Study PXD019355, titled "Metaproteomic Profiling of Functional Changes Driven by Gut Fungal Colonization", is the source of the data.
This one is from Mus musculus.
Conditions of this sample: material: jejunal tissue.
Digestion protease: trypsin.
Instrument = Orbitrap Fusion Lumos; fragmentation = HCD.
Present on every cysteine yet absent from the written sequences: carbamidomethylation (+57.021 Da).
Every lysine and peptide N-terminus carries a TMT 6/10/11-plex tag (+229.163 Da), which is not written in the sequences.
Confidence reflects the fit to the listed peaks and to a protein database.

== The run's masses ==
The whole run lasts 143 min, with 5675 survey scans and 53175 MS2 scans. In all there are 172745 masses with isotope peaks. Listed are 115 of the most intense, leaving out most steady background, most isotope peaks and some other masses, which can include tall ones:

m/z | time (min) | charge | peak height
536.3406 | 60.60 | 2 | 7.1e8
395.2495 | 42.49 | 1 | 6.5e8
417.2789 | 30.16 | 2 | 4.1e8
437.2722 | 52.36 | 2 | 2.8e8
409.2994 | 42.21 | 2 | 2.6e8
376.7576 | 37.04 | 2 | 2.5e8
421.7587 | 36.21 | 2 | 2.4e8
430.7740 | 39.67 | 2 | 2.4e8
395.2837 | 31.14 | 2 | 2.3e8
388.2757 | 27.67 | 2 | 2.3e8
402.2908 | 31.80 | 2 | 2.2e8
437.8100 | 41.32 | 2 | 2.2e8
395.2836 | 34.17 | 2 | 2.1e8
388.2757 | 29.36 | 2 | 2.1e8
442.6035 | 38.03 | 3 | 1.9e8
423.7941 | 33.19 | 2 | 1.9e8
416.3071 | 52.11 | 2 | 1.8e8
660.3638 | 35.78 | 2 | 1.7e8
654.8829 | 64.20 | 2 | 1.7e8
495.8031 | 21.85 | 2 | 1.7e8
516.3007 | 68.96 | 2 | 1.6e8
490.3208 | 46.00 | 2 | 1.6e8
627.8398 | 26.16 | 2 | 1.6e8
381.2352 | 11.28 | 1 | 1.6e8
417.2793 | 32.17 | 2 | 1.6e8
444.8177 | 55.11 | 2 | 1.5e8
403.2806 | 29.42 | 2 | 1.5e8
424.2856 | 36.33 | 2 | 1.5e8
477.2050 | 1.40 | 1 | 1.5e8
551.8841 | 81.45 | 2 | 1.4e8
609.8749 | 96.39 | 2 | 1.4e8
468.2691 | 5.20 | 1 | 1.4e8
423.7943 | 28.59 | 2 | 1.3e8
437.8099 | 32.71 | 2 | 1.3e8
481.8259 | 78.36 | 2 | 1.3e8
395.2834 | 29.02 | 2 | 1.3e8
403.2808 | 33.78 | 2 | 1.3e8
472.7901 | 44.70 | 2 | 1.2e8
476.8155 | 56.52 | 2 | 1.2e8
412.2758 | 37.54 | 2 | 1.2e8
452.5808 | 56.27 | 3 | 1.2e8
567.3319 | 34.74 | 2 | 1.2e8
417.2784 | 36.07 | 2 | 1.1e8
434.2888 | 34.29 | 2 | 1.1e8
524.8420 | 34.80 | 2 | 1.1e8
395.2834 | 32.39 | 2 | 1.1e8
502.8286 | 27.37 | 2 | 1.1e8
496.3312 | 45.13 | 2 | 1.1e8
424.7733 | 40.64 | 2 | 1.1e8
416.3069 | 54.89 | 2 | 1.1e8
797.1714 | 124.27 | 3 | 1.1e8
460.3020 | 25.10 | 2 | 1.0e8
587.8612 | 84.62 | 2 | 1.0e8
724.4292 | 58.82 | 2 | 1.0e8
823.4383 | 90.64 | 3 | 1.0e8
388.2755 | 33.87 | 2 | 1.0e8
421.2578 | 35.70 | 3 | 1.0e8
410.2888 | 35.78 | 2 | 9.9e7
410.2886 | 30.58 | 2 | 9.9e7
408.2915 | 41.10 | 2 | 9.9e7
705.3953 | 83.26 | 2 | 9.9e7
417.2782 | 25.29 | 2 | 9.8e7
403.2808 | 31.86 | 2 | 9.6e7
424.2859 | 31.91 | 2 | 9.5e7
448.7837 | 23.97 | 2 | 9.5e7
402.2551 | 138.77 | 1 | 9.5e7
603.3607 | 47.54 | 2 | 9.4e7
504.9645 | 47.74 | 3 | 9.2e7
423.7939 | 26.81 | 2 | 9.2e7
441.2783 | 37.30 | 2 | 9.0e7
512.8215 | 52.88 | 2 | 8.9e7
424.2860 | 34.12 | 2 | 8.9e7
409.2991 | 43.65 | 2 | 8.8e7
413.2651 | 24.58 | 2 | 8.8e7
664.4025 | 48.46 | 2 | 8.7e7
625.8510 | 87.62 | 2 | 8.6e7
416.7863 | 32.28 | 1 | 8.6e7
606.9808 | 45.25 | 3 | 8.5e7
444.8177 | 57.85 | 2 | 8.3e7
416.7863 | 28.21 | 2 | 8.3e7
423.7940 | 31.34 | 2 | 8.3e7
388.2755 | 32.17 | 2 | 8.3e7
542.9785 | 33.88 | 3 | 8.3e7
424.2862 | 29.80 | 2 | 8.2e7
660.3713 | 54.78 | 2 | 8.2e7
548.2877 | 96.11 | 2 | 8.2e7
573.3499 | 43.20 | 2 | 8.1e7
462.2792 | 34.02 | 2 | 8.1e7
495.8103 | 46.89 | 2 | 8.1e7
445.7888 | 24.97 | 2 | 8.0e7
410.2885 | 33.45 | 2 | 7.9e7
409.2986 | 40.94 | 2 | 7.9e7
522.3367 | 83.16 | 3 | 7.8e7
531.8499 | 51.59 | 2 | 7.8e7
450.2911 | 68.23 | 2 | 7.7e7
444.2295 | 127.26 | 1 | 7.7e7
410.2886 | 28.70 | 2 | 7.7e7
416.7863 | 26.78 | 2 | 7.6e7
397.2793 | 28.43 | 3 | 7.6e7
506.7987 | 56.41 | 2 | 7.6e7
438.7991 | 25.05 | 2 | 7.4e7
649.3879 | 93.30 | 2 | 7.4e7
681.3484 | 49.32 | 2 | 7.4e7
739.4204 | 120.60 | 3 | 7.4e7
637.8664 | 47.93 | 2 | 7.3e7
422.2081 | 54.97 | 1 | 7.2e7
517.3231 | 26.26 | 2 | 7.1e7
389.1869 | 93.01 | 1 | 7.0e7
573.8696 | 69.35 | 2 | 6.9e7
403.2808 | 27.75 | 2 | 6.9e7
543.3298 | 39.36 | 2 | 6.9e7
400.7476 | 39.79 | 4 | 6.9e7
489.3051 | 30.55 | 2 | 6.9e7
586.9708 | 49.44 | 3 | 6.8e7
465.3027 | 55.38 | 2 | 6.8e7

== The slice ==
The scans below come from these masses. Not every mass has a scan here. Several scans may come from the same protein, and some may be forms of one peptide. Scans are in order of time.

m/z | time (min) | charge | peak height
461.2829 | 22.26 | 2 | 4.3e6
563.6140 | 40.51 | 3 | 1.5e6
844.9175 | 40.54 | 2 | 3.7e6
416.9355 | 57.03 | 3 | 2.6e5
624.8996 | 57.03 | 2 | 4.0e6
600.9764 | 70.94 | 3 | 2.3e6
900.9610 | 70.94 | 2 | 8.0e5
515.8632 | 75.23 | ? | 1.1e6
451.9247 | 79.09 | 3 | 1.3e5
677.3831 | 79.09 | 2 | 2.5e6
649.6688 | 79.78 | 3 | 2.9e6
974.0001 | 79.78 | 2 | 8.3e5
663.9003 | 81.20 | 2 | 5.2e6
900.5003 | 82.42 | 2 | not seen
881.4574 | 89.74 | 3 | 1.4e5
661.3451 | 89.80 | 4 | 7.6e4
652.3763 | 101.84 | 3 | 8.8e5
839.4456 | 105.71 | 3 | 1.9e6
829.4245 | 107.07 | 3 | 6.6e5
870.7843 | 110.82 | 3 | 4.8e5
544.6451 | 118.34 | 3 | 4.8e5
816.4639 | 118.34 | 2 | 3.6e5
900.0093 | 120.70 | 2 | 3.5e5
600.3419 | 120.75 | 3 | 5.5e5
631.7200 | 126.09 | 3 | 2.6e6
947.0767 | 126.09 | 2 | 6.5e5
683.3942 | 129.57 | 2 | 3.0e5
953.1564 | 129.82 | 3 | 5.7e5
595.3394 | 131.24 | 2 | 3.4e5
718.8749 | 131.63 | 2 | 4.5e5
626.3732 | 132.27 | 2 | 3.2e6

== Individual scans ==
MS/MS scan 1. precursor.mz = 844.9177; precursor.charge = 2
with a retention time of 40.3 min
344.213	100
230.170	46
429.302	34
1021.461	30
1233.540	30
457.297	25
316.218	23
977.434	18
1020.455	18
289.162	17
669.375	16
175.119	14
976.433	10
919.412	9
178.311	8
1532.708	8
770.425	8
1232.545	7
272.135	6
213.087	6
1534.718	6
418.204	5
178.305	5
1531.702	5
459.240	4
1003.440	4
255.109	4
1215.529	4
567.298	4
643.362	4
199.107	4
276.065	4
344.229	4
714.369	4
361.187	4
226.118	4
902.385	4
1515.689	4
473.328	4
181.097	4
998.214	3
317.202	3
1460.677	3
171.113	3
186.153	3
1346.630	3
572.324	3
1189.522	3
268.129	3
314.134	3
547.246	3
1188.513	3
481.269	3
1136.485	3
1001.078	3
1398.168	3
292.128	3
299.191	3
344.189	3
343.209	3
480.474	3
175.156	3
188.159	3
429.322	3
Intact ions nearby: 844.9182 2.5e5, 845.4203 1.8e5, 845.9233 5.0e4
Possible peptides:
  NIPDTPTSSEENR (0.99)
Peaks accounted for: 175.119 = y1 +R, 289.162 = y2 +N, 418.204 = y3 +E, 547.246 = y4 +E, 919.412 = y8, 1020.455 = y9 +T, 1232.545 = y11 +PD, 344.213 = b1 +N, 457.297 = b2 +I, 669.375 = b4 +PD, 770.425 = b5 +T, 272.135 = y2-NH3, 902.385 = y8-NH3, 1003.440 = y9-NH3, 316.218 = a1, 429.302 = a2, 171.113 = TP-CO internal, 181.097 = TP-H2O internal, 199.107 = TP internal, 213.087 = PD internal, 314.134 = PDT internal, 230.170 = tag ion

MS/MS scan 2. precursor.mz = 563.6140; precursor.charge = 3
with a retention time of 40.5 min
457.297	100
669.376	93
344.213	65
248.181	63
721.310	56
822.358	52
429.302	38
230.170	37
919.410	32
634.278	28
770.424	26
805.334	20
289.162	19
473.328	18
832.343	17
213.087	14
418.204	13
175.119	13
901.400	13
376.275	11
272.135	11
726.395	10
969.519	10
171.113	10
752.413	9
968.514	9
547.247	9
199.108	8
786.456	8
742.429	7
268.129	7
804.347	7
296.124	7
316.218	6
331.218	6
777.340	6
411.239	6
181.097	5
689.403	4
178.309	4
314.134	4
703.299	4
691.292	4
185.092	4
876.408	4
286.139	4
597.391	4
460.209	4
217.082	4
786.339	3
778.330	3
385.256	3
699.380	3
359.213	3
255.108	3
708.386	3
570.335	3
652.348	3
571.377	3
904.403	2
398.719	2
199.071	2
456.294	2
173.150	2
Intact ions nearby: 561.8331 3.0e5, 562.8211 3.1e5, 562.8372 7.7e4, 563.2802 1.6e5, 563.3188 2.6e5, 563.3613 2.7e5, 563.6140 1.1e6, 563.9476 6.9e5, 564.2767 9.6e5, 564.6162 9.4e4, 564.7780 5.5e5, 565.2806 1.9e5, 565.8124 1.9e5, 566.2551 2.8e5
Same neutral mass as scan 1, in a different charge state and at about the same time. Recurring here: that scan's b2, b4, b5, y1, y2, y3, y4 and y8.
Possible peptides:
  NIPDTPTSSEENR (0.99)
Peaks accounted for: 175.119 = y1 +R, 289.162 = y2 +N, 418.204 = y3 +E, 547.247 = y4 +E, 634.278 = y5 +S, 721.310 = y6 +S, 822.358 = y7 +T, 919.410 = y8 +P, 460.209 = y8^2, 344.213 = b1 +N, 457.297 = b2 +I, 669.376 = b4 +PD, 770.424 = b5 +T, 272.135 = y2-NH3, 703.299 = y6-H2O, 804.347 = y7-H2O, 805.334 = y7-NH3, 901.400 = y8-H2O, 652.348 = b4-NH3, 752.413 = b5-H2O, 316.218 = a1, 429.302 = a2, 742.429 = a5, 171.113 = TP-CO internal, 181.097 = TP-H2O internal, 185.092 = PD-CO internal, 199.071 = DT-H2O internal, 199.108 = TP internal, 213.087 = PD internal, 217.082 = DT internal, 268.129 = PTS-H2O internal, 286.139 = PTS internal, 296.124 = PDT-H2O internal, 314.134 = PDT internal, 230.170 = tag ion

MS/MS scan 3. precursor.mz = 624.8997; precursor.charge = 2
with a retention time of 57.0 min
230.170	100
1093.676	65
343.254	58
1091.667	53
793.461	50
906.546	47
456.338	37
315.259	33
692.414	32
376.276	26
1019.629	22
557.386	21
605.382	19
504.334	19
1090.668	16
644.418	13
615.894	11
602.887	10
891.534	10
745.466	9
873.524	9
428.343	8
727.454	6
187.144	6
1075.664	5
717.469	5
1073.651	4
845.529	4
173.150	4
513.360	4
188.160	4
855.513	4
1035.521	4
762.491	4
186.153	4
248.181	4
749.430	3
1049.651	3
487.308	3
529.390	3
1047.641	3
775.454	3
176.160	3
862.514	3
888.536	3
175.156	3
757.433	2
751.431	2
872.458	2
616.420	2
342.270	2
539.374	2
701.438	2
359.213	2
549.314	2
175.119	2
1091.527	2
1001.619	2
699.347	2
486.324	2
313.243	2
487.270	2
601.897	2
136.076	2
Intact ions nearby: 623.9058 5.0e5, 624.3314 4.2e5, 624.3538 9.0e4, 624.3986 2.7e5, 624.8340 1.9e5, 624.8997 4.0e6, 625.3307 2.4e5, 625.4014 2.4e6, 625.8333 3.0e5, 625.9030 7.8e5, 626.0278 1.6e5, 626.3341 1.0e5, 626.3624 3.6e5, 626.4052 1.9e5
Possible peptides:
  LLTSTQK (0.99)
Peaks accounted for: 376.276 = y1 +K, 504.334 = y2 +Q, 605.382 = y3 +T, 692.414 = y4 +S, 793.461 = y5 +T, 906.546 = y6 +L, 343.254 = b1 +L, 456.338 = b2 +L, 557.386 = b3 +T, 644.418 = b4 +S, 745.466 = b5 +T, 873.524 = b6 +Q, 486.324 = y2-H2O, 487.308 = y2-NH3, 775.454 = y5-H2O, 888.536 = y6-H2O, 539.374 = b3-H2O, 727.454 = b5-H2O, 855.513 = b6-H2O, 315.259 = a1, 428.343 = a2, 529.390 = a3, 616.420 = a4, 717.469 = a5, 845.529 = a6, 615.894 = precursor-H2O^2, 230.170 = tag ion

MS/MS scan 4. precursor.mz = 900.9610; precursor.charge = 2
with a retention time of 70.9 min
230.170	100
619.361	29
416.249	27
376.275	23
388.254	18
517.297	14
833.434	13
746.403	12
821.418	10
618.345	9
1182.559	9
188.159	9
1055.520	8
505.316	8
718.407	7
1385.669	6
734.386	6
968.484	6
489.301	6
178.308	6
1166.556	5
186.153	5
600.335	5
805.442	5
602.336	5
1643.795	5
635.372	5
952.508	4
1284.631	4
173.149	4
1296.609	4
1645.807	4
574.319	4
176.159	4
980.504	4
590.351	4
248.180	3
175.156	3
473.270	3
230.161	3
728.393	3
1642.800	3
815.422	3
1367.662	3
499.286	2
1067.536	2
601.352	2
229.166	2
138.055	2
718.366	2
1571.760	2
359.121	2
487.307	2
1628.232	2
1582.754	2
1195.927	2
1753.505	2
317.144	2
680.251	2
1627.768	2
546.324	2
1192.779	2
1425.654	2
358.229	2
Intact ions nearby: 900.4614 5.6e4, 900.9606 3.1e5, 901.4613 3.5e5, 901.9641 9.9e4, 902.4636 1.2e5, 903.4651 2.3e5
Possible peptides:
  WTTQSFSDNEK (0.99)
Peaks accounted for: 376.275 = y1 +K, 505.316 = y2 +E, 619.361 = y3 +N, 734.386 = y4 +D, 821.418 = y5 +S, 968.484 = y6 +F, 1055.520 = y7 +S, 1284.631 = y9 +TQ, 1385.669 = y10 +T, 416.249 = b1 +W, 517.297 = b2 +T, 618.345 = b3 +T, 746.403 = b4 +Q, 833.434 = b5 +S, 980.504 = b6 +F, 1067.536 = b7 +S, 1182.559 = b8 +D, 1296.609 = b9 +N, 1425.654 = b10 +E, 487.307 = y2-H2O, 601.352 = y3-H2O, 602.336 = y3-NH3, 1166.556 = y8-NH3, 1367.662 = y10-H2O, 499.286 = b2-H2O, 600.335 = b3-H2O, 728.393 = b4-H2O, 815.422 = b5-H2O, 388.254 = a1, 489.301 = a2, 590.351 = a3, 718.407 = a4, 805.442 = a5, 952.508 = a6, 317.144 = TQS internal, 359.121 = DNE internal, 230.170 = tag ion

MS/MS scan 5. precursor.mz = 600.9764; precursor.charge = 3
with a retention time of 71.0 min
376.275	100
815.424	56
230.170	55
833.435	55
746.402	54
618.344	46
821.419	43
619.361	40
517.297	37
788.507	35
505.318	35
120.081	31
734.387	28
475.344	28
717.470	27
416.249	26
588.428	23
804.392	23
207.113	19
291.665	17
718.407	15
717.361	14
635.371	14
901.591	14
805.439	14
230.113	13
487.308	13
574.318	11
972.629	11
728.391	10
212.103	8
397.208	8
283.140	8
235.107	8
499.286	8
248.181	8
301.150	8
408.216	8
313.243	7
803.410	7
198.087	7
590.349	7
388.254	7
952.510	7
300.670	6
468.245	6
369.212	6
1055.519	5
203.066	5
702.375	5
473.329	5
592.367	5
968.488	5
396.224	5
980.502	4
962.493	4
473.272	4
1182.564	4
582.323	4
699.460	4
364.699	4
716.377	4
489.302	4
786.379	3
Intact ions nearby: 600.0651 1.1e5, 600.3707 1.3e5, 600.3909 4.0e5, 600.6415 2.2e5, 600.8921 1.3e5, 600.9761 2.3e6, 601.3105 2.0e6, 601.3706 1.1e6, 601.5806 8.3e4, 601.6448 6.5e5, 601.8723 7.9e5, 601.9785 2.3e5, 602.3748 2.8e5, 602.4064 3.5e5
The same neutral mass as scan 4, at another charge and at about the same time. The peaks in common include scan 4's b8, y1, y2, y3, y4, y5, y6 and y7.
Possible peptides:
  WTTQSFSDNEK (0.99)
Peaks accounted for: 376.275 = y1 +K, 505.318 = y2 +E, 619.361 = y3 +N, 734.387 = y4 +D, 821.419 = y5 +S, 968.488 = y6 +F, 1055.519 = y7 +S, 416.249 = b1 +W, 517.297 = b2 +T, 618.344 = b3 +T, 746.402 = b4 +Q, 833.435 = b5 +S, 980.502 = b6 +F, 1182.564 = b8 +SD, 487.308 = y2-H2O, 716.377 = y4-H2O, 717.361 = y4-NH3, 803.410 = y5-H2O, 804.392 = y5-NH3, 499.286 = b2-H2O, 728.391 = b4-H2O, 815.424 = b5-H2O, 962.493 = b6-H2O, 388.254 = a1, 489.302 = a2, 590.349 = a3, 718.407 = a4, 805.439 = a5, 952.510 = a6, 203.066 = SD internal, 207.113 = SF-CO internal, 212.103 = TQ-H2O internal, 230.113 = TQ internal, 235.107 = SF internal, 120.081 = imm(F), 230.170 = tag ion

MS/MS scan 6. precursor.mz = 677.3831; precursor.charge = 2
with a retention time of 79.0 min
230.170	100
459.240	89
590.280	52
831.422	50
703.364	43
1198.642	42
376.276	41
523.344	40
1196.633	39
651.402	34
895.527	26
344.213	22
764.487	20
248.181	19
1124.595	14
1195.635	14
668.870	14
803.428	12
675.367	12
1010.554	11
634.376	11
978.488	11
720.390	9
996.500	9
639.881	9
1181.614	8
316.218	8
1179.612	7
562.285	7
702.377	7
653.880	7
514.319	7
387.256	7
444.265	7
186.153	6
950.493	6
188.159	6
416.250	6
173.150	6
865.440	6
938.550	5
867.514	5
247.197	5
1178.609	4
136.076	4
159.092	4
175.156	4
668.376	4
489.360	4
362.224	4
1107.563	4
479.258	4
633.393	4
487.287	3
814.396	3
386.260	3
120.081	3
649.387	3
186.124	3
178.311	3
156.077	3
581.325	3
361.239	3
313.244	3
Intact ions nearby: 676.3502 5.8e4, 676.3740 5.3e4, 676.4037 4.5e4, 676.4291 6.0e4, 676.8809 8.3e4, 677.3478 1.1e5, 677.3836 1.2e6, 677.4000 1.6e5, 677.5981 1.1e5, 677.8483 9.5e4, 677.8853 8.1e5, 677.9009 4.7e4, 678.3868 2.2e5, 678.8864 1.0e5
Possible peptides:
  NDMLQFK (0.99)
Peaks accounted for: 376.276 = y1 +K, 523.344 = y2 +F, 651.402 = y3 +Q, 764.487 = y4 +L, 895.527 = y5 +M, 1010.554 = y6 +D, 344.213 = b1 +N, 459.240 = b2 +D, 590.280 = b3 +M, 703.364 = b4 +L, 831.422 = b5 +Q, 978.488 = b6 +F, 633.393 = y3-H2O, 634.376 = y3-NH3, 814.396 = b5-NH3, 316.218 = a1, 562.285 = a3, 675.367 = a4, 803.428 = a5, 950.493 = a6, 668.376 = precursor-H2O^2, 668.870 = precursor-NH3^2, 120.081 = imm(F), 230.170 = tag ion
Further peaks fit a co-eluting peptide: WASQYLK (2+, m/z 677.40): 487.287 = b2, 489.360 = y2, 702.377 = b4, 865.440 = b5, 867.514 = y5, 938.550 = y6

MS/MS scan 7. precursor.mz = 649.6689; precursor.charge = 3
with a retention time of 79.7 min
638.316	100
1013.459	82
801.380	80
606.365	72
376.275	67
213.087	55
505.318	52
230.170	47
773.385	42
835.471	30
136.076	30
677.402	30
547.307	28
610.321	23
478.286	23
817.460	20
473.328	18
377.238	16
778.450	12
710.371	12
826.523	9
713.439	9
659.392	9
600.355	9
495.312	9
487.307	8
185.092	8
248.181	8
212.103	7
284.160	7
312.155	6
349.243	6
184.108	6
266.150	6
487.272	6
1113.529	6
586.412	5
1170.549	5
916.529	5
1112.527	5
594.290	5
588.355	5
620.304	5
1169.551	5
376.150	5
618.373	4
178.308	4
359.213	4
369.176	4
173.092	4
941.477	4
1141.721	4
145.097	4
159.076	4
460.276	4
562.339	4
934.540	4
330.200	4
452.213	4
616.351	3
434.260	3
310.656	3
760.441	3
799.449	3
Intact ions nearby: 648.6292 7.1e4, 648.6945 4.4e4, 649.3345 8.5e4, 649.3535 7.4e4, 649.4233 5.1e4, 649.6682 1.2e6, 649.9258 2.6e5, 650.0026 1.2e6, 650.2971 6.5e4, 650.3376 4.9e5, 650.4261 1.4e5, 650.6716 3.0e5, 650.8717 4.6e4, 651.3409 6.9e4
Possible peptides:
  FTCYPDVGTATEK (0.99)
Peaks accounted for: 376.275 = y1 +K, 505.318 = y2 +E, 606.365 = y3 +T, 677.402 = y4 +A, 778.450 = y5 +T, 835.471 = y6 +G, 934.540 = y7 +V, 377.238 = b1 +F, 478.286 = b2 +T, 638.316 = b3 +C, 801.380 = b4 +Y, 1013.459 = b6 +PD, 1112.527 = b7 +V, 1169.551 = b8 +G, 487.307 = y2-H2O, 588.355 = y3-H2O, 659.392 = y4-H2O, 330.200 = y4-H2O^2, 760.441 = y5-H2O, 817.460 = y6-H2O, 916.529 = y7-H2O, 460.276 = b2-H2O, 620.304 = b3-H2O, 349.243 = a1, 610.321 = a3, 773.385 = a4, 145.097 = TA-CO internal, 159.076 = GT internal, 173.092 = TA internal, 185.092 = PD-CO internal, 213.087 = PD internal, 312.155 = PDV internal, 369.176 = PDVG internal, 376.150 = YPD internal, 136.076 = imm(Y), 230.170 = tag ion, 1113.529 = b7 iso1, 1170.549 = b8 iso1
Further peaks fit a co-eluting peptide: EQLILPK (2+, m/z 649.93): 473.328 = y2, 487.272 = b2, 586.412 = y3, 600.355 = b3, 713.439 = b4, 826.523 = b5

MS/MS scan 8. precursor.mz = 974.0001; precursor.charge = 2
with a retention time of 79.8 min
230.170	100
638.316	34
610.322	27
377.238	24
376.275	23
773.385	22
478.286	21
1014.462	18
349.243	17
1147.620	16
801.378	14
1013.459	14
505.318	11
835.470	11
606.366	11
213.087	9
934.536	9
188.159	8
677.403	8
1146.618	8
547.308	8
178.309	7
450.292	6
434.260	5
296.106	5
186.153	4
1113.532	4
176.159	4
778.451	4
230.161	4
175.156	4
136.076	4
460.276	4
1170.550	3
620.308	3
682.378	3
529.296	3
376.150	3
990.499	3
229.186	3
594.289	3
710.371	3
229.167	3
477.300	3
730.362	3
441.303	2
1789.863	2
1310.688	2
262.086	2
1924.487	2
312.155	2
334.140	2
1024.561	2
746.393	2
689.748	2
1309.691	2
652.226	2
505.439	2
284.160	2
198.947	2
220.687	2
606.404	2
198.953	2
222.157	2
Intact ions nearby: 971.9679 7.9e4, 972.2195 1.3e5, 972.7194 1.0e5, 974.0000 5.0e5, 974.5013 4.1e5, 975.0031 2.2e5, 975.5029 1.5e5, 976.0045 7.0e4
Same neutral mass as scan 7, at another charge and at about the same time. Recurring here: that scan's b6, y1, y2, y3, y4, y5, y6 and y7.
Possible peptides:
  FTCYPDVGTATEK (0.99)
Peaks accounted for: 376.275 = y1 +K, 505.318 = y2 +E, 606.366 = y3 +T, 677.403 = y4 +A, 778.451 = y5 +T, 835.470 = y6 +G, 934.536 = y7 +V, 1146.618 = y9 +PD, 1309.691 = y10 +Y, 377.238 = b1 +F, 478.286 = b2 +T, 638.316 = b3 +C, 801.378 = b4 +Y, 1013.459 = b6 +PD, 460.276 = b2-H2O, 620.308 = b3-H2O, 349.243 = a1, 450.292 = a2, 610.322 = a3, 773.385 = a4, 213.087 = PD internal, 262.086 = TC internal, 312.155 = PDV internal, 376.150 = YPD internal, 136.076 = imm(Y), 230.170 = tag ion, 1014.462 = b6 iso1, 1310.688 = y10 iso1

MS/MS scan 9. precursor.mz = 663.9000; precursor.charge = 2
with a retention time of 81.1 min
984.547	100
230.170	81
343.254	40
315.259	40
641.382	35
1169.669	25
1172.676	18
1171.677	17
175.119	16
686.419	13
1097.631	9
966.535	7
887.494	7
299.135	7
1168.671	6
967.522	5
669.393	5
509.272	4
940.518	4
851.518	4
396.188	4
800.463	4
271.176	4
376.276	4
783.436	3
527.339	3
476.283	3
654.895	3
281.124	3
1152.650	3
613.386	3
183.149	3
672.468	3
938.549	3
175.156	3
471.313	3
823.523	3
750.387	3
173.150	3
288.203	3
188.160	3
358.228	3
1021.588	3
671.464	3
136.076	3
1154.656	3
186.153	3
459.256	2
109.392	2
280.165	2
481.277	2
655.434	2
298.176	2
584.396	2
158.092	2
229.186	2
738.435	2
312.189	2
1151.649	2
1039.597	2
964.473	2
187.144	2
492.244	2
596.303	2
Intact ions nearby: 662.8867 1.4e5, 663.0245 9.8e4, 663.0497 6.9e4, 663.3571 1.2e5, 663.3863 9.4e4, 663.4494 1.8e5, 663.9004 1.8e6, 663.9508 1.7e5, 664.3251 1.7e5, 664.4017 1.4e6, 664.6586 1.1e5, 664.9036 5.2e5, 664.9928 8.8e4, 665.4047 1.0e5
Possible peptides:
  LPSNPISTLR (0.99)
Peaks accounted for: 175.119 = y1 +R, 288.203 = y2 +L, 476.283 = y4 +ST, 686.419 = y6 +PI, 800.463 = y7 +N, 887.494 = y8 +S, 984.547 = y9 +P, 343.254 = b1 +L, 527.339 = b3 +PS, 641.382 = b4 +N, 738.435 = b5 +P, 851.518 = b6 +I, 938.549 = b7 +S, 1039.597 = b8 +T, 158.092 = y1-NH3, 271.176 = y2-NH3, 459.256 = y4-NH3, 669.393 = y6-NH3, 783.436 = y7-NH3, 966.535 = y9-H2O, 967.522 = y9-NH3, 1021.588 = b8-H2O, 315.259 = a1, 613.386 = a4, 823.523 = a6, 654.895 = precursor-H2O^2, 280.165 = PIS-H2O internal, 281.124 = PSN-H2O internal, 298.176 = PIS internal, 299.135 = PSN internal, 396.188 = PSNP internal, 509.272 = PSNPI internal, 596.303 = PSNPIS internal, 230.170 = tag ion

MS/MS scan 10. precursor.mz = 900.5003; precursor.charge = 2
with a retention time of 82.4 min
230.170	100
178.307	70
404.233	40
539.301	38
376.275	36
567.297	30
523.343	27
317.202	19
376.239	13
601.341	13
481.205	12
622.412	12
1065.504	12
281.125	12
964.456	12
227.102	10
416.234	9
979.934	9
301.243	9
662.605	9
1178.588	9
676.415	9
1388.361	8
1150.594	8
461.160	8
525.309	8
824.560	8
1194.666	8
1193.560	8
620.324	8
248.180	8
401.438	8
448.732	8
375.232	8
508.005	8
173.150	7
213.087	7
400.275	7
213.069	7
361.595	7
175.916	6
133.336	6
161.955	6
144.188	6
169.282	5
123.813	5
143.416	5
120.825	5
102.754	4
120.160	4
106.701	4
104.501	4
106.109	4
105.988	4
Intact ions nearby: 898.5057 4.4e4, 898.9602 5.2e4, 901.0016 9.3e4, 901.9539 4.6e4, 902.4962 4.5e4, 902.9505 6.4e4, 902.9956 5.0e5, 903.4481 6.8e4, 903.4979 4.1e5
Possible peptides:
  SSYPEGNTLVFK (0.99)
Peaks accounted for: 376.275 = y1 +K, 523.343 = y2 +F, 622.412 = y3 +V, 317.202 = b1 +S, 404.233 = b2 +S, 567.297 = b3 +Y, 964.456 = b7, 1065.504 = b8 +T, 1178.588 = b9 +L, 376.239 = a2, 539.301 = a3, 1150.594 = a9, 230.170 = tag ion

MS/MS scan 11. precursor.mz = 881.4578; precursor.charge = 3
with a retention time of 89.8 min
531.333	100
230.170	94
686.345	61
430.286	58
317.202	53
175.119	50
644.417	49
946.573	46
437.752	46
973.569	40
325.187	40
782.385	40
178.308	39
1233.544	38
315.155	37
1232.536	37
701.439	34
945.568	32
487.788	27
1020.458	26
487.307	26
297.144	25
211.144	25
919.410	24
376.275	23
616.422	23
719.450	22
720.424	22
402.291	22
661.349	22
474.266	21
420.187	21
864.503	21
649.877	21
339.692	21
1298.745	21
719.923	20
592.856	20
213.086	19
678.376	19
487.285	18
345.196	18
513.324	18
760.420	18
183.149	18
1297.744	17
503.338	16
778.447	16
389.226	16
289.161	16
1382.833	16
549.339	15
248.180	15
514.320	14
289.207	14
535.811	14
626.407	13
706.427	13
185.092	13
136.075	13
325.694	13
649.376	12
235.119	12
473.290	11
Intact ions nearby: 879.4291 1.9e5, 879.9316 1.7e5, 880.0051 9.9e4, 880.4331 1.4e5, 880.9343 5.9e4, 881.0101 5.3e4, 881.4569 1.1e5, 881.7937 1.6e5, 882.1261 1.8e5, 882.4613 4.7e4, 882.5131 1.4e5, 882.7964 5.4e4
Against scan 1, this peptide measures about 953.53 Da heavier. Shared peaks include scan 1's y1, y2, y8, y9 and y11. Moved by the same mass: that scan's b1 to 1297.744 (b9 here).
Possible peptides:
  RYEVPVPLNIPDTPTSSEENR (0.99)
Peaks accounted for: 175.119 = y1 +R, 289.161 = y2 +N, 919.410 = y8, 1020.458 = y9 +T, 1232.536 = y11 +PD, 549.339 = b2 +RY, 678.376 = b3 +E, 339.692 = b3^2, 389.226 = b4^2 +V, 437.752 = b5^2 +P, 973.569 = b6 +V, 487.285 = b6^2, 535.811 = b7^2 +P, 1297.744 = b9 +LN, 649.376 = b9^2, 661.349 = b3-NH3, 760.420 = b4-NH3, 945.568 = a6, 325.187 = PLN internal, 136.075 = imm(Y), 230.170 = tag ion, 1233.544 = y11 iso1, 1298.745 = b9 iso1

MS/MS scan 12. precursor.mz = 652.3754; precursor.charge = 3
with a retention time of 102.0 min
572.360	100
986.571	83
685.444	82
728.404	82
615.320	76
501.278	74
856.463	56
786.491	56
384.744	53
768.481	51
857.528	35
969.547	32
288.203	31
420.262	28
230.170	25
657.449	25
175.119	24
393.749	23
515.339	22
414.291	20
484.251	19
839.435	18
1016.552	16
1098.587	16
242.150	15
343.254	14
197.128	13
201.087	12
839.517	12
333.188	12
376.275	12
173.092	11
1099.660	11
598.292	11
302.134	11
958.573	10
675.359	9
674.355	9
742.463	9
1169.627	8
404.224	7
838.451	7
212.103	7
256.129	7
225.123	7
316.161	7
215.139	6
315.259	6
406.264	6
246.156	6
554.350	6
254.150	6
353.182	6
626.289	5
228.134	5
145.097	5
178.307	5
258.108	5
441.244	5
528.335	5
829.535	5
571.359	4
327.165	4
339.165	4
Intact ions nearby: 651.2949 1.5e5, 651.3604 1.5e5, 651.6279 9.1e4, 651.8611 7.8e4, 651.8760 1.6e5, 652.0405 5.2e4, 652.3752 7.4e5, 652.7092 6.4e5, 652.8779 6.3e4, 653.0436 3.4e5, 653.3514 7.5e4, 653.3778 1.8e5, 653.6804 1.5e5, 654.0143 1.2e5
Possible peptides:
  LATGITAELQLNPASAR (0.99)
Peaks accounted for: 175.119 = y1 +R, 246.156 = y2 +A, 333.188 = y3 +S, 404.224 = y4 +A, 501.278 = y5 +P, 615.320 = y6 +N, 728.404 = y7 +L, 856.463 = y8 +Q, 969.547 = y9 +L, 1098.587 = y10 +E, 1169.627 = y11 +A, 343.254 = b1 +L, 414.291 = b2 +A, 515.339 = b3 +T, 572.360 = b4 +G, 685.444 = b5 +I, 786.491 = b6 +T, 857.528 = b7 +A, 986.571 = b8 +E, 1099.660 = b9 +L, 316.161 = y3-NH3, 484.251 = y5-NH3, 598.292 = y6-NH3, 838.451 = y8-H2O, 839.435 = y8-NH3, 554.350 = b4-H2O, 768.481 = b6-H2O, 839.517 = b7-H2O, 315.259 = a1, 657.449 = a5, 829.535 = a7, 958.573 = a8, 145.097 = AT-CO internal, 173.092 = AT internal, 197.128 = IT-H2O internal, 201.087 = AE internal, 212.103 = NP internal, 215.139 = IT internal, 228.134 = LN internal, 242.150 = LQ internal, 256.129 = PAS internal, 302.134 = TAE internal, 327.165 = PASA internal, 230.170 = tag ion

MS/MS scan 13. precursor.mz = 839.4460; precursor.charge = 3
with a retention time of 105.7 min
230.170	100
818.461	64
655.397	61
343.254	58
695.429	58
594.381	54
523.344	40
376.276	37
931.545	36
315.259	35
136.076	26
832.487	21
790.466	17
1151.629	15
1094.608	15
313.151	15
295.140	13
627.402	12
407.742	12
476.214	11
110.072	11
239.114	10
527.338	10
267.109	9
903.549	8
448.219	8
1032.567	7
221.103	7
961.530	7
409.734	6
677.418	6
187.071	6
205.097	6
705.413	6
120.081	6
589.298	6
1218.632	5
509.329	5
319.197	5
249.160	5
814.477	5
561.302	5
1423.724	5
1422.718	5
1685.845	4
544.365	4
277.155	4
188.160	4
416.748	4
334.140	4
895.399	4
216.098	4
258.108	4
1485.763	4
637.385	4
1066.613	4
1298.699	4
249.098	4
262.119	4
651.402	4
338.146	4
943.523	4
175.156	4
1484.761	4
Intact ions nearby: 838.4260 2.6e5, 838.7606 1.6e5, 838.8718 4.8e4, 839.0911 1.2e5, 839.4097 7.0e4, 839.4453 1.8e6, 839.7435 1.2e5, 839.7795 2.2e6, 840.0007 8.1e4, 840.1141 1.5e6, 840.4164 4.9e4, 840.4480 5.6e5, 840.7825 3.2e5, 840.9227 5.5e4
Possible peptides:
  LPSQYLYGFGEAEHTAFK (0.99)
Peaks accounted for: 376.276 = y1 +K, 523.344 = y2 +F, 594.381 = y3 +A, 695.429 = y4 +T, 832.487 = y5 +H, 416.748 = y5^2, 961.530 = y6 +E, 1032.567 = y7 +A, 1218.632 = y9 +GE, 1422.718 = y11 +GF, 343.254 = b1 +L, 527.338 = b3 +PS, 655.397 = b4 +Q, 818.461 = b5 +Y, 931.545 = b6 +L, 1094.608 = b7 +Y, 1151.629 = b8 +G, 1298.699 = b9 +F, 1484.761 = b11 +GE, 677.418 = y4-H2O, 814.477 = y5-H2O, 407.742 = y5-H2O^2, 943.523 = y6-H2O, 509.329 = b3-H2O, 637.385 = b4-H2O, 315.259 = a1, 627.402 = a4, 790.466 = a5, 903.549 = a6, 1066.613 = a7, 187.071 = GE internal, 205.097 = GF internal, 216.098 = SQ internal, 221.103 = HT-H2O internal, 239.114 = HT internal, 249.098 = EH-H2O internal, 249.160 = YL-CO internal, 258.108 = GEA internal, 262.119 = GFG internal, 267.109 = EH internal, 277.155 = YL internal, 295.140 = PSQ-H2O internal, 313.151 = PSQ internal, 334.140 = FGE internal, 338.146 = AEH internal, 476.214 = PSQY internal, 589.298 = PSQYL internal, 110.072 = imm(H), 120.081 = imm(F), 136.076 = imm(Y), 230.170 = tag ion, 1423.724 = y11 iso1, 1485.763 = b11 iso1

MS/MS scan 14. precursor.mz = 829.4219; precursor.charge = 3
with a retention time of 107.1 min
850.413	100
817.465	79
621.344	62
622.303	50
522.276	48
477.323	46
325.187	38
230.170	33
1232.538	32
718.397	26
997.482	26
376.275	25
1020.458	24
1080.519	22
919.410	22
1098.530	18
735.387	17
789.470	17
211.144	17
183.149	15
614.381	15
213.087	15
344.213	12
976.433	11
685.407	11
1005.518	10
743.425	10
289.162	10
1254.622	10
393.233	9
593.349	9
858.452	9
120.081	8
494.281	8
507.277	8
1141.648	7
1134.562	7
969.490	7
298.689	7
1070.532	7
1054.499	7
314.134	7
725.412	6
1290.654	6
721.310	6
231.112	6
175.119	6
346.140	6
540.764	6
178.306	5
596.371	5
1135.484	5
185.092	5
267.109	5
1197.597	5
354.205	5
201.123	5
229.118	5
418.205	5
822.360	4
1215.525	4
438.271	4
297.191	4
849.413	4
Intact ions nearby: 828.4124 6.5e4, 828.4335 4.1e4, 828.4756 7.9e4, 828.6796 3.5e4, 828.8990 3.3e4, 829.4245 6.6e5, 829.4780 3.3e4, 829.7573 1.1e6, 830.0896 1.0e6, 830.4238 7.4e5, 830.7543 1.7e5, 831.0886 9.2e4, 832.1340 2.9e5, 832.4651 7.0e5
Relative to scan 11, this peptide measures about 156.11 Da lighter. Recurring here: scan 11's y1, y2, y8, y9 and y11. Moved by the same mass: that scan's b2 to 393.233 (b1 here), b3 to 522.276 (b2 here), b6 to 817.465 (b5 here), b9 to 1141.648 (b8 here).
Possible peptides:
  YEVPVPLNIPDTPTSSEENR (0.99)
Peaks accounted for: 175.119 = y1 +R, 289.162 = y2 +N, 418.205 = y3 +E, 721.310 = y6 +SSE, 822.360 = y7 +T, 919.410 = y8 +P, 1020.458 = y9 +T, 1135.484 = y10 +D, 1232.538 = y11 +P, 393.233 = b1 +Y, 522.276 = b2 +E, 621.344 = b3 +V, 718.397 = b4 +P, 817.465 = b5 +V, 1141.648 = b8 +PLN, 494.281 = a2, 593.349 = a3, 789.470 = a5, 314.134 = PDT internal, 325.187 = PLN internal, 438.271 = PLNI internal, 230.170 = tag ion
Further peaks fit a co-eluting peptide: NYDLDFTVGVEFDEHTK (3+, m/z 829.75): 376.275 = y1, 477.323 = y2, 507.277 = b2, 614.381 = y3, 622.303 = b3, 735.387 = b4, 743.425 = y4, 850.413 = b5, 858.452 = y5, 997.482 = b6, 1005.518 = y6, 1098.530 = b7, 1134.562 = y7, 1197.597 = b8, 1254.622 = b9, 1290.654 = y9

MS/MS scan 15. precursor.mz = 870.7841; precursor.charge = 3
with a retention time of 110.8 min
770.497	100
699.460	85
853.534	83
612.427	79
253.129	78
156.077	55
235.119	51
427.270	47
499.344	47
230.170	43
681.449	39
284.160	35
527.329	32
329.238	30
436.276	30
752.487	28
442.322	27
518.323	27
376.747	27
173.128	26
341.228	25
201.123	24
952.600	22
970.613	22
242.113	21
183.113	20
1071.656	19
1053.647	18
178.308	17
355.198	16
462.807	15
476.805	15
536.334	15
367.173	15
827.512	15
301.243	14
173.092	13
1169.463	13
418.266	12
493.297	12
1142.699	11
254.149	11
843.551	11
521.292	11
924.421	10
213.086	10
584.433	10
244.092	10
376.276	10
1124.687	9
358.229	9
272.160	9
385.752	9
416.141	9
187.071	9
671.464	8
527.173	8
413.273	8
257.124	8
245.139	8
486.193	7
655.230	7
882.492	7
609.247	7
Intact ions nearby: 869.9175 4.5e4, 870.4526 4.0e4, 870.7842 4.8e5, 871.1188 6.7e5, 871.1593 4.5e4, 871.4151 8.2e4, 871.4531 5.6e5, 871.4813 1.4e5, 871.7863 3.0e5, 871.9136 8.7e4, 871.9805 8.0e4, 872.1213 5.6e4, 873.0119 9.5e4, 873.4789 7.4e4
Possible peptides:
  VLGLSATVTAVTVGENDQQMNPH (0.99)
Peaks accounted for: 156.077 = y1 +H, 253.129 = y2 +P, 367.173 = y3 +N, 1169.463 = y10, 329.238 = b1 +V, 442.322 = b2 +L, 499.344 = b3 +G, 612.427 = b4 +L, 699.460 = b5 +S, 770.497 = b6 +A, 970.613 = b8 +TV, 1071.656 = b9 +T, 1142.699 = b10 +A, 235.119 = y2-H2O, 609.247 = y5-NH3, 681.449 = b5-H2O, 752.487 = b6-H2O, 853.534 = b7-H2O, 952.600 = b8-H2O, 1053.647 = b9-H2O, 1124.687 = b10-H2O, 301.243 = a1, 584.433 = a4, 671.464 = a5, 173.092 = AT internal, 173.128 = LS-CO internal, 183.113 = LS-H2O internal, 187.071 = GE internal, 201.123 = LS internal, 244.092 = EN internal, 254.149 = LSA-H2O internal, 257.124 = QQ internal, 272.160 = LSA internal, 416.141 = GEND internal, 486.193 = NDQQ internal, 230.170 = tag ion

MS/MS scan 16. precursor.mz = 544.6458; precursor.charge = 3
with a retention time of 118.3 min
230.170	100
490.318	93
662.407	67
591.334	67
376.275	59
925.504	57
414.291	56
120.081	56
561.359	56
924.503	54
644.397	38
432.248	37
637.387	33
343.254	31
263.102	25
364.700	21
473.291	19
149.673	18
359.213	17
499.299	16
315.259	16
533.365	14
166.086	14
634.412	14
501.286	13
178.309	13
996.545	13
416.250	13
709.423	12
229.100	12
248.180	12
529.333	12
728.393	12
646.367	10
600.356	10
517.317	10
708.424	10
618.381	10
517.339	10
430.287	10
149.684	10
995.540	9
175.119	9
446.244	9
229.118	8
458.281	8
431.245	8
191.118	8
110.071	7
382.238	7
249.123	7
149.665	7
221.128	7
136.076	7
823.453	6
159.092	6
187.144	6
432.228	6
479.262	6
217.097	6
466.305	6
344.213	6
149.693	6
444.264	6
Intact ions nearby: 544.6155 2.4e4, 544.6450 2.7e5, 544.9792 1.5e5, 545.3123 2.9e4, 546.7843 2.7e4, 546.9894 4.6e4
Possible peptides:
  LAFTFDAFNK (0.99)
Peaks accounted for: 376.275 = y1 +K, 490.318 = y2 +N, 637.387 = y3 +F, 708.424 = y4 +A, 823.453 = y5 +D, 343.254 = b1 +L, 414.291 = b2 +A, 561.359 = b3 +F, 662.407 = b4 +T, 924.503 = b6 +FD, 995.540 = b7 +A, 473.291 = y2-NH3, 644.397 = b4-H2O, 315.259 = a1, 533.365 = a3, 634.412 = a4, 221.128 = FT-CO internal, 249.123 = FT internal, 263.102 = FD internal, 120.081 = imm(F), 230.170 = tag ion, 925.504 = b6 iso1

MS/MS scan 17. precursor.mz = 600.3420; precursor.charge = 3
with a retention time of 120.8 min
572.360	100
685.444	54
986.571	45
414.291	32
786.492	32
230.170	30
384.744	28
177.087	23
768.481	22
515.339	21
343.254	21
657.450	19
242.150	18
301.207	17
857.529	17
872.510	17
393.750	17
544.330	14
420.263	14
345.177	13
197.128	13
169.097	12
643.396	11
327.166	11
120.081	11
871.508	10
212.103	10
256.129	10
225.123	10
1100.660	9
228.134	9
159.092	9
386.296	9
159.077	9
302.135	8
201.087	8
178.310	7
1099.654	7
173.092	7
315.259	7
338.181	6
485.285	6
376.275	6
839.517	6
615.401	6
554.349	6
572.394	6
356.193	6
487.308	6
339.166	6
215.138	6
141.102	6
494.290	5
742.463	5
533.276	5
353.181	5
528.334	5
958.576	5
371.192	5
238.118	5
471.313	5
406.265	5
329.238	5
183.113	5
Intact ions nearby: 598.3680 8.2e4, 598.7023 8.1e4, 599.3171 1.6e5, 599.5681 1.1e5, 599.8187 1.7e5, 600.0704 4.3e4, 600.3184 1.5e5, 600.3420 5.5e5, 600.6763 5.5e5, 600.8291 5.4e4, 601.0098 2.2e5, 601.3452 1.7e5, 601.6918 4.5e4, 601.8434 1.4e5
Relative to scan 12, this peptide measures about 156.10 Da lighter. Recurring here: that scan's b2, b3, b4, b5, b6, b7, b8 and b9. Shifted by that mass: scan 12's y3 to 177.087 (y2 here), y5 to 345.177 (y4 here).
Possible peptides:
  LATGITAELQLNPASA (0.99)
Peaks accounted for: 177.087 = y2 +SA, 345.177 = y4 +PA, 343.254 = b1 +L, 414.291 = b2 +A, 515.339 = b3 +T, 572.360 = b4 +G, 685.444 = b5 +I, 786.492 = b6 +T, 857.529 = b7 +A, 986.571 = b8 +E, 1099.654 = b9 +L, 159.077 = y2-H2O, 327.166 = y4-H2O, 554.349 = b4-H2O, 768.481 = b6-H2O, 839.517 = b7-H2O, 315.259 = a1, 386.296 = a2, 657.450 = a5, 958.576 = a8, 141.102 = PA-CO internal, 169.097 = PA internal, 173.092 = AT internal, 197.128 = IT-H2O internal, 201.087 = AE internal, 212.103 = NP internal, 215.138 = IT internal, 228.134 = LN internal, 238.118 = PAS-H2O internal, 242.150 = LQ internal, 256.129 = PAS internal, 302.135 = TAE internal, 353.181 = ELQ-H2O internal, 356.193 = QLN internal, 371.192 = ELQ internal, 230.170 = tag ion, 1100.660 = b9 iso1

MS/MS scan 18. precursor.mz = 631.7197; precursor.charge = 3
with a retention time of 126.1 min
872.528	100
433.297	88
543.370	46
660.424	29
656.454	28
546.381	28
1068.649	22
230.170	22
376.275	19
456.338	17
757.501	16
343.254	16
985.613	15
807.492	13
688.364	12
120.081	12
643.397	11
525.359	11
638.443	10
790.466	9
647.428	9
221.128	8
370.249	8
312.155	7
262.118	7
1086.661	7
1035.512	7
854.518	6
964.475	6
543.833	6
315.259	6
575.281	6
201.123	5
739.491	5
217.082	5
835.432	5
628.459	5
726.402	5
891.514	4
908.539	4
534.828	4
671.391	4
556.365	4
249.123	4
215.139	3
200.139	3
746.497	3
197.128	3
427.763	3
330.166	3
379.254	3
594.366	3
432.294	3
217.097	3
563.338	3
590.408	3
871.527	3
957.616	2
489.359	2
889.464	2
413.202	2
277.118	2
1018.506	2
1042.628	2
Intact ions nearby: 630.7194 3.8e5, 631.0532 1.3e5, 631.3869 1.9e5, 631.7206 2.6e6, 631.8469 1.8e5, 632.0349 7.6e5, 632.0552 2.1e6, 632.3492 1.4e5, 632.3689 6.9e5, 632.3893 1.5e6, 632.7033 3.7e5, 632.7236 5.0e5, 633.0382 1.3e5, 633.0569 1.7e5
Possible peptides:
  ILSITDLTFNLGK (0.99)
Peaks accounted for: 376.275 = y1 +K, 433.297 = y2 +G, 546.381 = y3 +L, 660.424 = y4 +N, 807.492 = y5 +F, 908.539 = y6 +T, 343.254 = b1 +I, 456.338 = b2 +L, 543.370 = b3 +S, 656.454 = b4 +I, 757.501 = b5 +T, 872.528 = b6 +D, 985.613 = b7 +L, 1086.661 = b8 +T, 643.397 = y4-NH3, 790.466 = y5-NH3, 891.514 = y6-NH3, 525.359 = b3-H2O, 638.443 = b4-H2O, 739.491 = b5-H2O, 854.518 = b6-H2O, 1068.649 = b8-H2O, 315.259 = a1, 628.459 = a4, 957.616 = a7, 197.128 = IT-H2O internal, 201.123 = LS internal, 215.139 = IT internal, 217.082 = TD internal, 221.128 = TF-CO internal, 249.123 = TF internal, 262.118 = FN internal, 312.155 = ITD-H2O internal, 330.166 = ITD internal, 120.081 = imm(F), 230.170 = tag ion

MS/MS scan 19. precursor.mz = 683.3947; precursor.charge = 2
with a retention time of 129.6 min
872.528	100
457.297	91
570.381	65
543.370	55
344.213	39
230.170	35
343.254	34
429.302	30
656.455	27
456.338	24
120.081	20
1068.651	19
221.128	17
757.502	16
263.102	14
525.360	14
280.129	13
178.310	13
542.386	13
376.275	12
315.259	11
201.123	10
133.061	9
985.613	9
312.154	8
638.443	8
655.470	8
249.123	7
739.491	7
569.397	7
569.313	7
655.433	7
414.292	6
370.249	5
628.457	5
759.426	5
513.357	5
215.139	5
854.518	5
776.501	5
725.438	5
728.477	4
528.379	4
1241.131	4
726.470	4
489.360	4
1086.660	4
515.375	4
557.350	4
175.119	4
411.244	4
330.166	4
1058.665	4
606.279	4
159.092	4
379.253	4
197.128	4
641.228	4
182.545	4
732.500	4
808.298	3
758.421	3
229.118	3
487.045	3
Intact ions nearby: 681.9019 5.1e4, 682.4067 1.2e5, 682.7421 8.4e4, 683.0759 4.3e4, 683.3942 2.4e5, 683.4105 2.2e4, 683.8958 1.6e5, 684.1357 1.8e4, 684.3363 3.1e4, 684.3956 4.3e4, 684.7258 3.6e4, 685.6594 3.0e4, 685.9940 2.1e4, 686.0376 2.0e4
Compared with scan 18, this peptide measures about 527.36 Da lighter. The peaks in common include that scan's b1, b2, b3, b4, b5, b6, b7 and b8. Moved by the same mass: that scan's y4 to 133.061 (y1 here), y5 to 280.129 (y2 here).
Possible peptides:
  ILSITDLTFN (0.99)
Peaks accounted for: 133.061 = y1 +N, 280.129 = y2 +F, 343.254 = b1 +I, 456.338 = b2 +L, 543.370 = b3 +S, 656.455 = b4 +I, 757.502 = b5 +T, 872.528 = b6 +D, 985.613 = b7 +L, 1086.660 = b8 +T, 263.102 = y2-NH3, 525.360 = b3-H2O, 638.443 = b4-H2O, 739.491 = b5-H2O, 854.518 = b6-H2O, 1068.651 = b8-H2O, 315.259 = a1, 515.375 = a3, 628.457 = a4, 1058.665 = a8, 197.128 = IT-H2O internal, 201.123 = LS internal, 215.139 = IT internal, 221.128 = TF-CO internal, 229.118 = DL internal, 249.123 = TF internal, 312.154 = ITD-H2O internal, 330.166 = ITD internal, 120.081 = imm(F), 230.170 = tag ion

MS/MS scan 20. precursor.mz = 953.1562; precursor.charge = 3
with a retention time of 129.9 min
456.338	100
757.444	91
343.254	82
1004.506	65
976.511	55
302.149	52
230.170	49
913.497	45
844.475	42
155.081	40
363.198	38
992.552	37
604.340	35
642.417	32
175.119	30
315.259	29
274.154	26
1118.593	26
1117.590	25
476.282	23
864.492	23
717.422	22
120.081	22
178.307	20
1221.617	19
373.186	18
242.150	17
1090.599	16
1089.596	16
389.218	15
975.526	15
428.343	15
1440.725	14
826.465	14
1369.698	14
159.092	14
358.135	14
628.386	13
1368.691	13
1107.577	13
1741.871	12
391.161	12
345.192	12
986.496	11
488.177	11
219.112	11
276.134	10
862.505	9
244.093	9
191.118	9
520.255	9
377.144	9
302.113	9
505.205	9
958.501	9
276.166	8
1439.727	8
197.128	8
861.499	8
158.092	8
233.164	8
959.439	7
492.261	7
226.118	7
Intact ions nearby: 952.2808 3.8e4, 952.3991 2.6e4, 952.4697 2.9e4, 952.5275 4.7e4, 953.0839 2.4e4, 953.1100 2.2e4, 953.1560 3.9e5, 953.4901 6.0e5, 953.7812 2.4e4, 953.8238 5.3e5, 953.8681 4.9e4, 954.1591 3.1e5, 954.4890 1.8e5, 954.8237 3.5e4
Possible peptides:
  LIWDSCLPGFAFNDQFIQISTR (0.99)
Peaks accounted for: 175.119 = y1 +R, 276.166 = y2 +T, 363.198 = y3 +S, 476.282 = y4 +I, 604.340 = y5 +Q, 717.422 = y6 +I, 864.492 = y7 +F, 992.552 = y8 +Q, 1107.577 = y9 +D, 1221.617 = y10 +N, 1368.691 = y11 +F, 1439.727 = y12 +A, 343.254 = b1 +L, 456.338 = b2 +I, 642.417 = b3 +W, 757.444 = b4 +D, 844.475 = b5 +S, 1004.506 = b6 +C, 1117.590 = b7 +L, 158.092 = y1-NH3, 975.526 = y8-NH3, 826.465 = b5-H2O, 986.496 = b6-H2O, 315.259 = a1, 428.343 = a2, 976.511 = a6, 1089.596 = a7, 155.081 = PG internal, 191.118 = FA-CO internal, 219.112 = FA internal, 242.150 = IQ internal, 244.093 = DQ internal, 276.134 = QF internal, 302.113 = WD internal, 302.149 = PGF internal, 358.135 = NDQ internal, 373.186 = PGFA internal, 377.144 = FND internal, 389.218 = QFI internal, 391.161 = DQF internal, 505.205 = FNDQ internal, 520.255 = PGFAF internal, 120.081 = imm(F), 159.092 = imm(W), 230.170 = tag ion, 1090.599 = a7 iso1, 1118.593 = b7 iso1, 1369.698 = y11 iso1, 1440.725 = y12 iso1

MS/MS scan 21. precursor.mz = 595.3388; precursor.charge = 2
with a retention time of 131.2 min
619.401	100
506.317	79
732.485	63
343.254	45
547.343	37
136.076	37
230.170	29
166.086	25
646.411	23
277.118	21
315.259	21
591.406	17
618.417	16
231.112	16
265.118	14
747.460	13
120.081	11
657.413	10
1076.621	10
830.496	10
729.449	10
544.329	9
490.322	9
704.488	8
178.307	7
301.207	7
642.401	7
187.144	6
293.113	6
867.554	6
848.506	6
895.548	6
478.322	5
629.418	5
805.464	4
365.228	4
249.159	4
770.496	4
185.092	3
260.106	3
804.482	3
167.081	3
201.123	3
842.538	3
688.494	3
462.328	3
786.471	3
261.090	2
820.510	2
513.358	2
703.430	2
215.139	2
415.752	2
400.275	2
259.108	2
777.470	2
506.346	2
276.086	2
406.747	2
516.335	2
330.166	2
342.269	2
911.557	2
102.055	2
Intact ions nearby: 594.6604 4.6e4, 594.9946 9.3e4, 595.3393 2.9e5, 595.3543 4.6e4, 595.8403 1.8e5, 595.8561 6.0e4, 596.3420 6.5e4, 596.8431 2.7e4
Possible peptides:
  IYILYEF (0.95)
Peaks accounted for: 166.086 = y1 +F, 343.254 = b1 +I, 506.317 = b2 +Y, 619.401 = b3 +I, 732.485 = b4 +L, 895.548 = b5 +Y, 277.118 = y2-H2O, 315.259 = a1, 478.322 = a2, 591.406 = a3, 704.488 = a4, 867.554 = a5, 265.118 = YE-CO internal, 293.113 = YE internal, 102.055 = imm(E), 120.081 = imm(F), 136.076 = imm(Y), 230.170 = tag ion

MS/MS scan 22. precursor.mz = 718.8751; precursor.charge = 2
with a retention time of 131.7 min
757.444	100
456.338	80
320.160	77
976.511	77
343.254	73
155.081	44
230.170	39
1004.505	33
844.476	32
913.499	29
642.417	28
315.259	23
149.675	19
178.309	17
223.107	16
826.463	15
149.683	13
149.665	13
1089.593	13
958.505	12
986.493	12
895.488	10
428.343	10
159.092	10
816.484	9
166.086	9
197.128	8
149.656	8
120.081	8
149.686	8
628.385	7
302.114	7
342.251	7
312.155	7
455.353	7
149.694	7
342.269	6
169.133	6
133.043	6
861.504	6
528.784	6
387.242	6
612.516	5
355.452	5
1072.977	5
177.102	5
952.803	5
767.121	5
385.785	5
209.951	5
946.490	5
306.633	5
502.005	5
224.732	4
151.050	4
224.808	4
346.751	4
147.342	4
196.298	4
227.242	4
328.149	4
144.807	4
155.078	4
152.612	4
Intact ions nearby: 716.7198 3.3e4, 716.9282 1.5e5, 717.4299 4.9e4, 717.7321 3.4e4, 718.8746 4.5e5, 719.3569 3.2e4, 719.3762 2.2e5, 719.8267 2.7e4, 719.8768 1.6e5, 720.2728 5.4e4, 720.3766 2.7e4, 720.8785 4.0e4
Compared with scan 20, the neutral mass is about 1420.71 Da lighter. Shared peaks include that scan's b1, b2, b3, b4, b5 and b6.
Possible peptides:
  LIWDSCLPGF (0.99)
Peaks accounted for: 166.086 = y1 +F, 223.107 = y2 +G, 320.160 = y3 +P, 343.254 = b1 +L, 456.338 = b2 +I, 642.417 = b3 +W, 757.444 = b4 +D, 844.476 = b5 +S, 1004.505 = b6 +C, 826.463 = b5-H2O, 986.493 = b6-H2O, 315.259 = a1, 428.343 = a2, 816.484 = a5, 976.511 = a6, 155.081 = PG internal, 302.114 = WD internal, 120.081 = imm(F), 133.043 = imm(C(cam)), 159.092 = imm(W), 230.170 = tag ion

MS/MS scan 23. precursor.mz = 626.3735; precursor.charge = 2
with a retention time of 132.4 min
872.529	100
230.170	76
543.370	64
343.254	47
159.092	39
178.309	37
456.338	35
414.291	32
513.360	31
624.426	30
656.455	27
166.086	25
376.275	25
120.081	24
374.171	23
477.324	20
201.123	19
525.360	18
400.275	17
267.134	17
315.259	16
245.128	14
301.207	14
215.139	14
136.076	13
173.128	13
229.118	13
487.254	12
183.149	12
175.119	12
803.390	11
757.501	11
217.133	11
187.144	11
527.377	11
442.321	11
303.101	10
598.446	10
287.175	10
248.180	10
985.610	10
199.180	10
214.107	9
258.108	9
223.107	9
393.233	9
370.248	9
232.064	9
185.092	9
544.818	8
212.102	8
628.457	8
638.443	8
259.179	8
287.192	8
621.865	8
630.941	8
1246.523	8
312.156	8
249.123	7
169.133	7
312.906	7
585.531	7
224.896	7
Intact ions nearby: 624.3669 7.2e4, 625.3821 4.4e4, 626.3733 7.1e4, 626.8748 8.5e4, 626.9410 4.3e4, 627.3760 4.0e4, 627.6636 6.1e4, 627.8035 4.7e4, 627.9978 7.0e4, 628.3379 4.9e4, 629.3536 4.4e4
Relative to scan 19, the neutral mass is about 114.04 Da lighter. Recurring here: that scan's b1, b2, b3, b4, b5, b6 and b7. Moved by the same mass: scan 19's y2 to 166.086 (y1 here).
Possible peptides:
  ILSITDLTF (0.99)
Peaks accounted for: 166.086 = y1 +F, 267.134 = y2 +T, 343.254 = b1 +I, 456.338 = b2 +L, 543.370 = b3 +S, 656.455 = b4 +I, 757.501 = b5 +T, 872.529 = b6 +D, 985.610 = b7 +L, 249.123 = y2-H2O, 525.360 = b3-H2O, 638.443 = b4-H2O, 315.259 = a1, 628.457 = a4, 120.081 = imm(F), 230.170 = tag ion

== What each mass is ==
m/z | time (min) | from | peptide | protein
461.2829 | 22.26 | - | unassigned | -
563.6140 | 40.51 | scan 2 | NIPDTPTSSEENR | Sis
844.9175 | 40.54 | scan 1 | NIPDTPTSSEENR | Sis
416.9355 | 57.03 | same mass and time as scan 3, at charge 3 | LLTSTQK | Sis
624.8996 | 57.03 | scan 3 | LLTSTQK | Sis
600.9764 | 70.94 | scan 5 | WTTQSFSDNEK | Sis
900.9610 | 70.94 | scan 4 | WTTQSFSDNEK | Sis
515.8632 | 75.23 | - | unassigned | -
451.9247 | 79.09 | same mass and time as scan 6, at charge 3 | NDMLQFK | Sis
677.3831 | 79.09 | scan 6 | NDMLQFK | Sis
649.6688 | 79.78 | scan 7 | FTCYPDVGTATEK | Sis
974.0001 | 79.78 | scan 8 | FTCYPDVGTATEK | Sis
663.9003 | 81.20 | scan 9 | LPSNPISTLR | Sis
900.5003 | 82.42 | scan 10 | SSYPEGNTLVFK | Sis
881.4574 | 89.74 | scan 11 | RYEVPVPLNIPDTPTSSEENR | Sis
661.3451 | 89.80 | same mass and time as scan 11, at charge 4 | RYEVPVPLNIPDTPTSSEENR | Sis
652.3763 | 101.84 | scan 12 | LATGITAELQLNPASAR | Sis
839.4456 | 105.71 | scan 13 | LPSQYLYGFGEAEHTAFK | Sis
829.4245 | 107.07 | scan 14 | YEVPVPLNIPDTPTSSEENR | Sis
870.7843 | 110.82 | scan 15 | VLGLSATVTAVTVGENDQQMNPH | Sis
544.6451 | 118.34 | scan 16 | LAFTFDAFNK | Sis
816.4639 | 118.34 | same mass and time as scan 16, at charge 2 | LAFTFDAFNK | Sis
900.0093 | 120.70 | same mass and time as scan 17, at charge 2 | LATGITAELQLNPASA | Sis
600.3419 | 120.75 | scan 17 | LATGITAELQLNPASA | Sis
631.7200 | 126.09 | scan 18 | ILSITDLTFNLGK | Sis
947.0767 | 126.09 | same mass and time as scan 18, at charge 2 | ILSITDLTFNLGK | Sis
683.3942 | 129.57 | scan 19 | ILSITDLTFN | Sis
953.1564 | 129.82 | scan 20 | LIWDSCLPGFAFNDQFIQISTR | Sis
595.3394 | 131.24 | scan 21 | IYILYEF | Sis
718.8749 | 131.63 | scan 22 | LIWDSCLPGF | Sis
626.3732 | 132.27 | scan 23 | ILSITDLTF | Sis

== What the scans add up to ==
- Scans 1, 2, 3, 4, 5, 6, 7, 8, 9, 10, 11, 12, 13, 14, 15, 16, 17, 18, 19, 20, 21, 22 and 23: 20 peptides of Sucrase-isomaltase, intestinal (Sis, F8VQM5). These scans cover residues 835-841, 855-866, 870-915, 921-944, 975-998, 1001-1010, 1018-1024, 1032-1052 and 1075-1114 of its 1818 residues.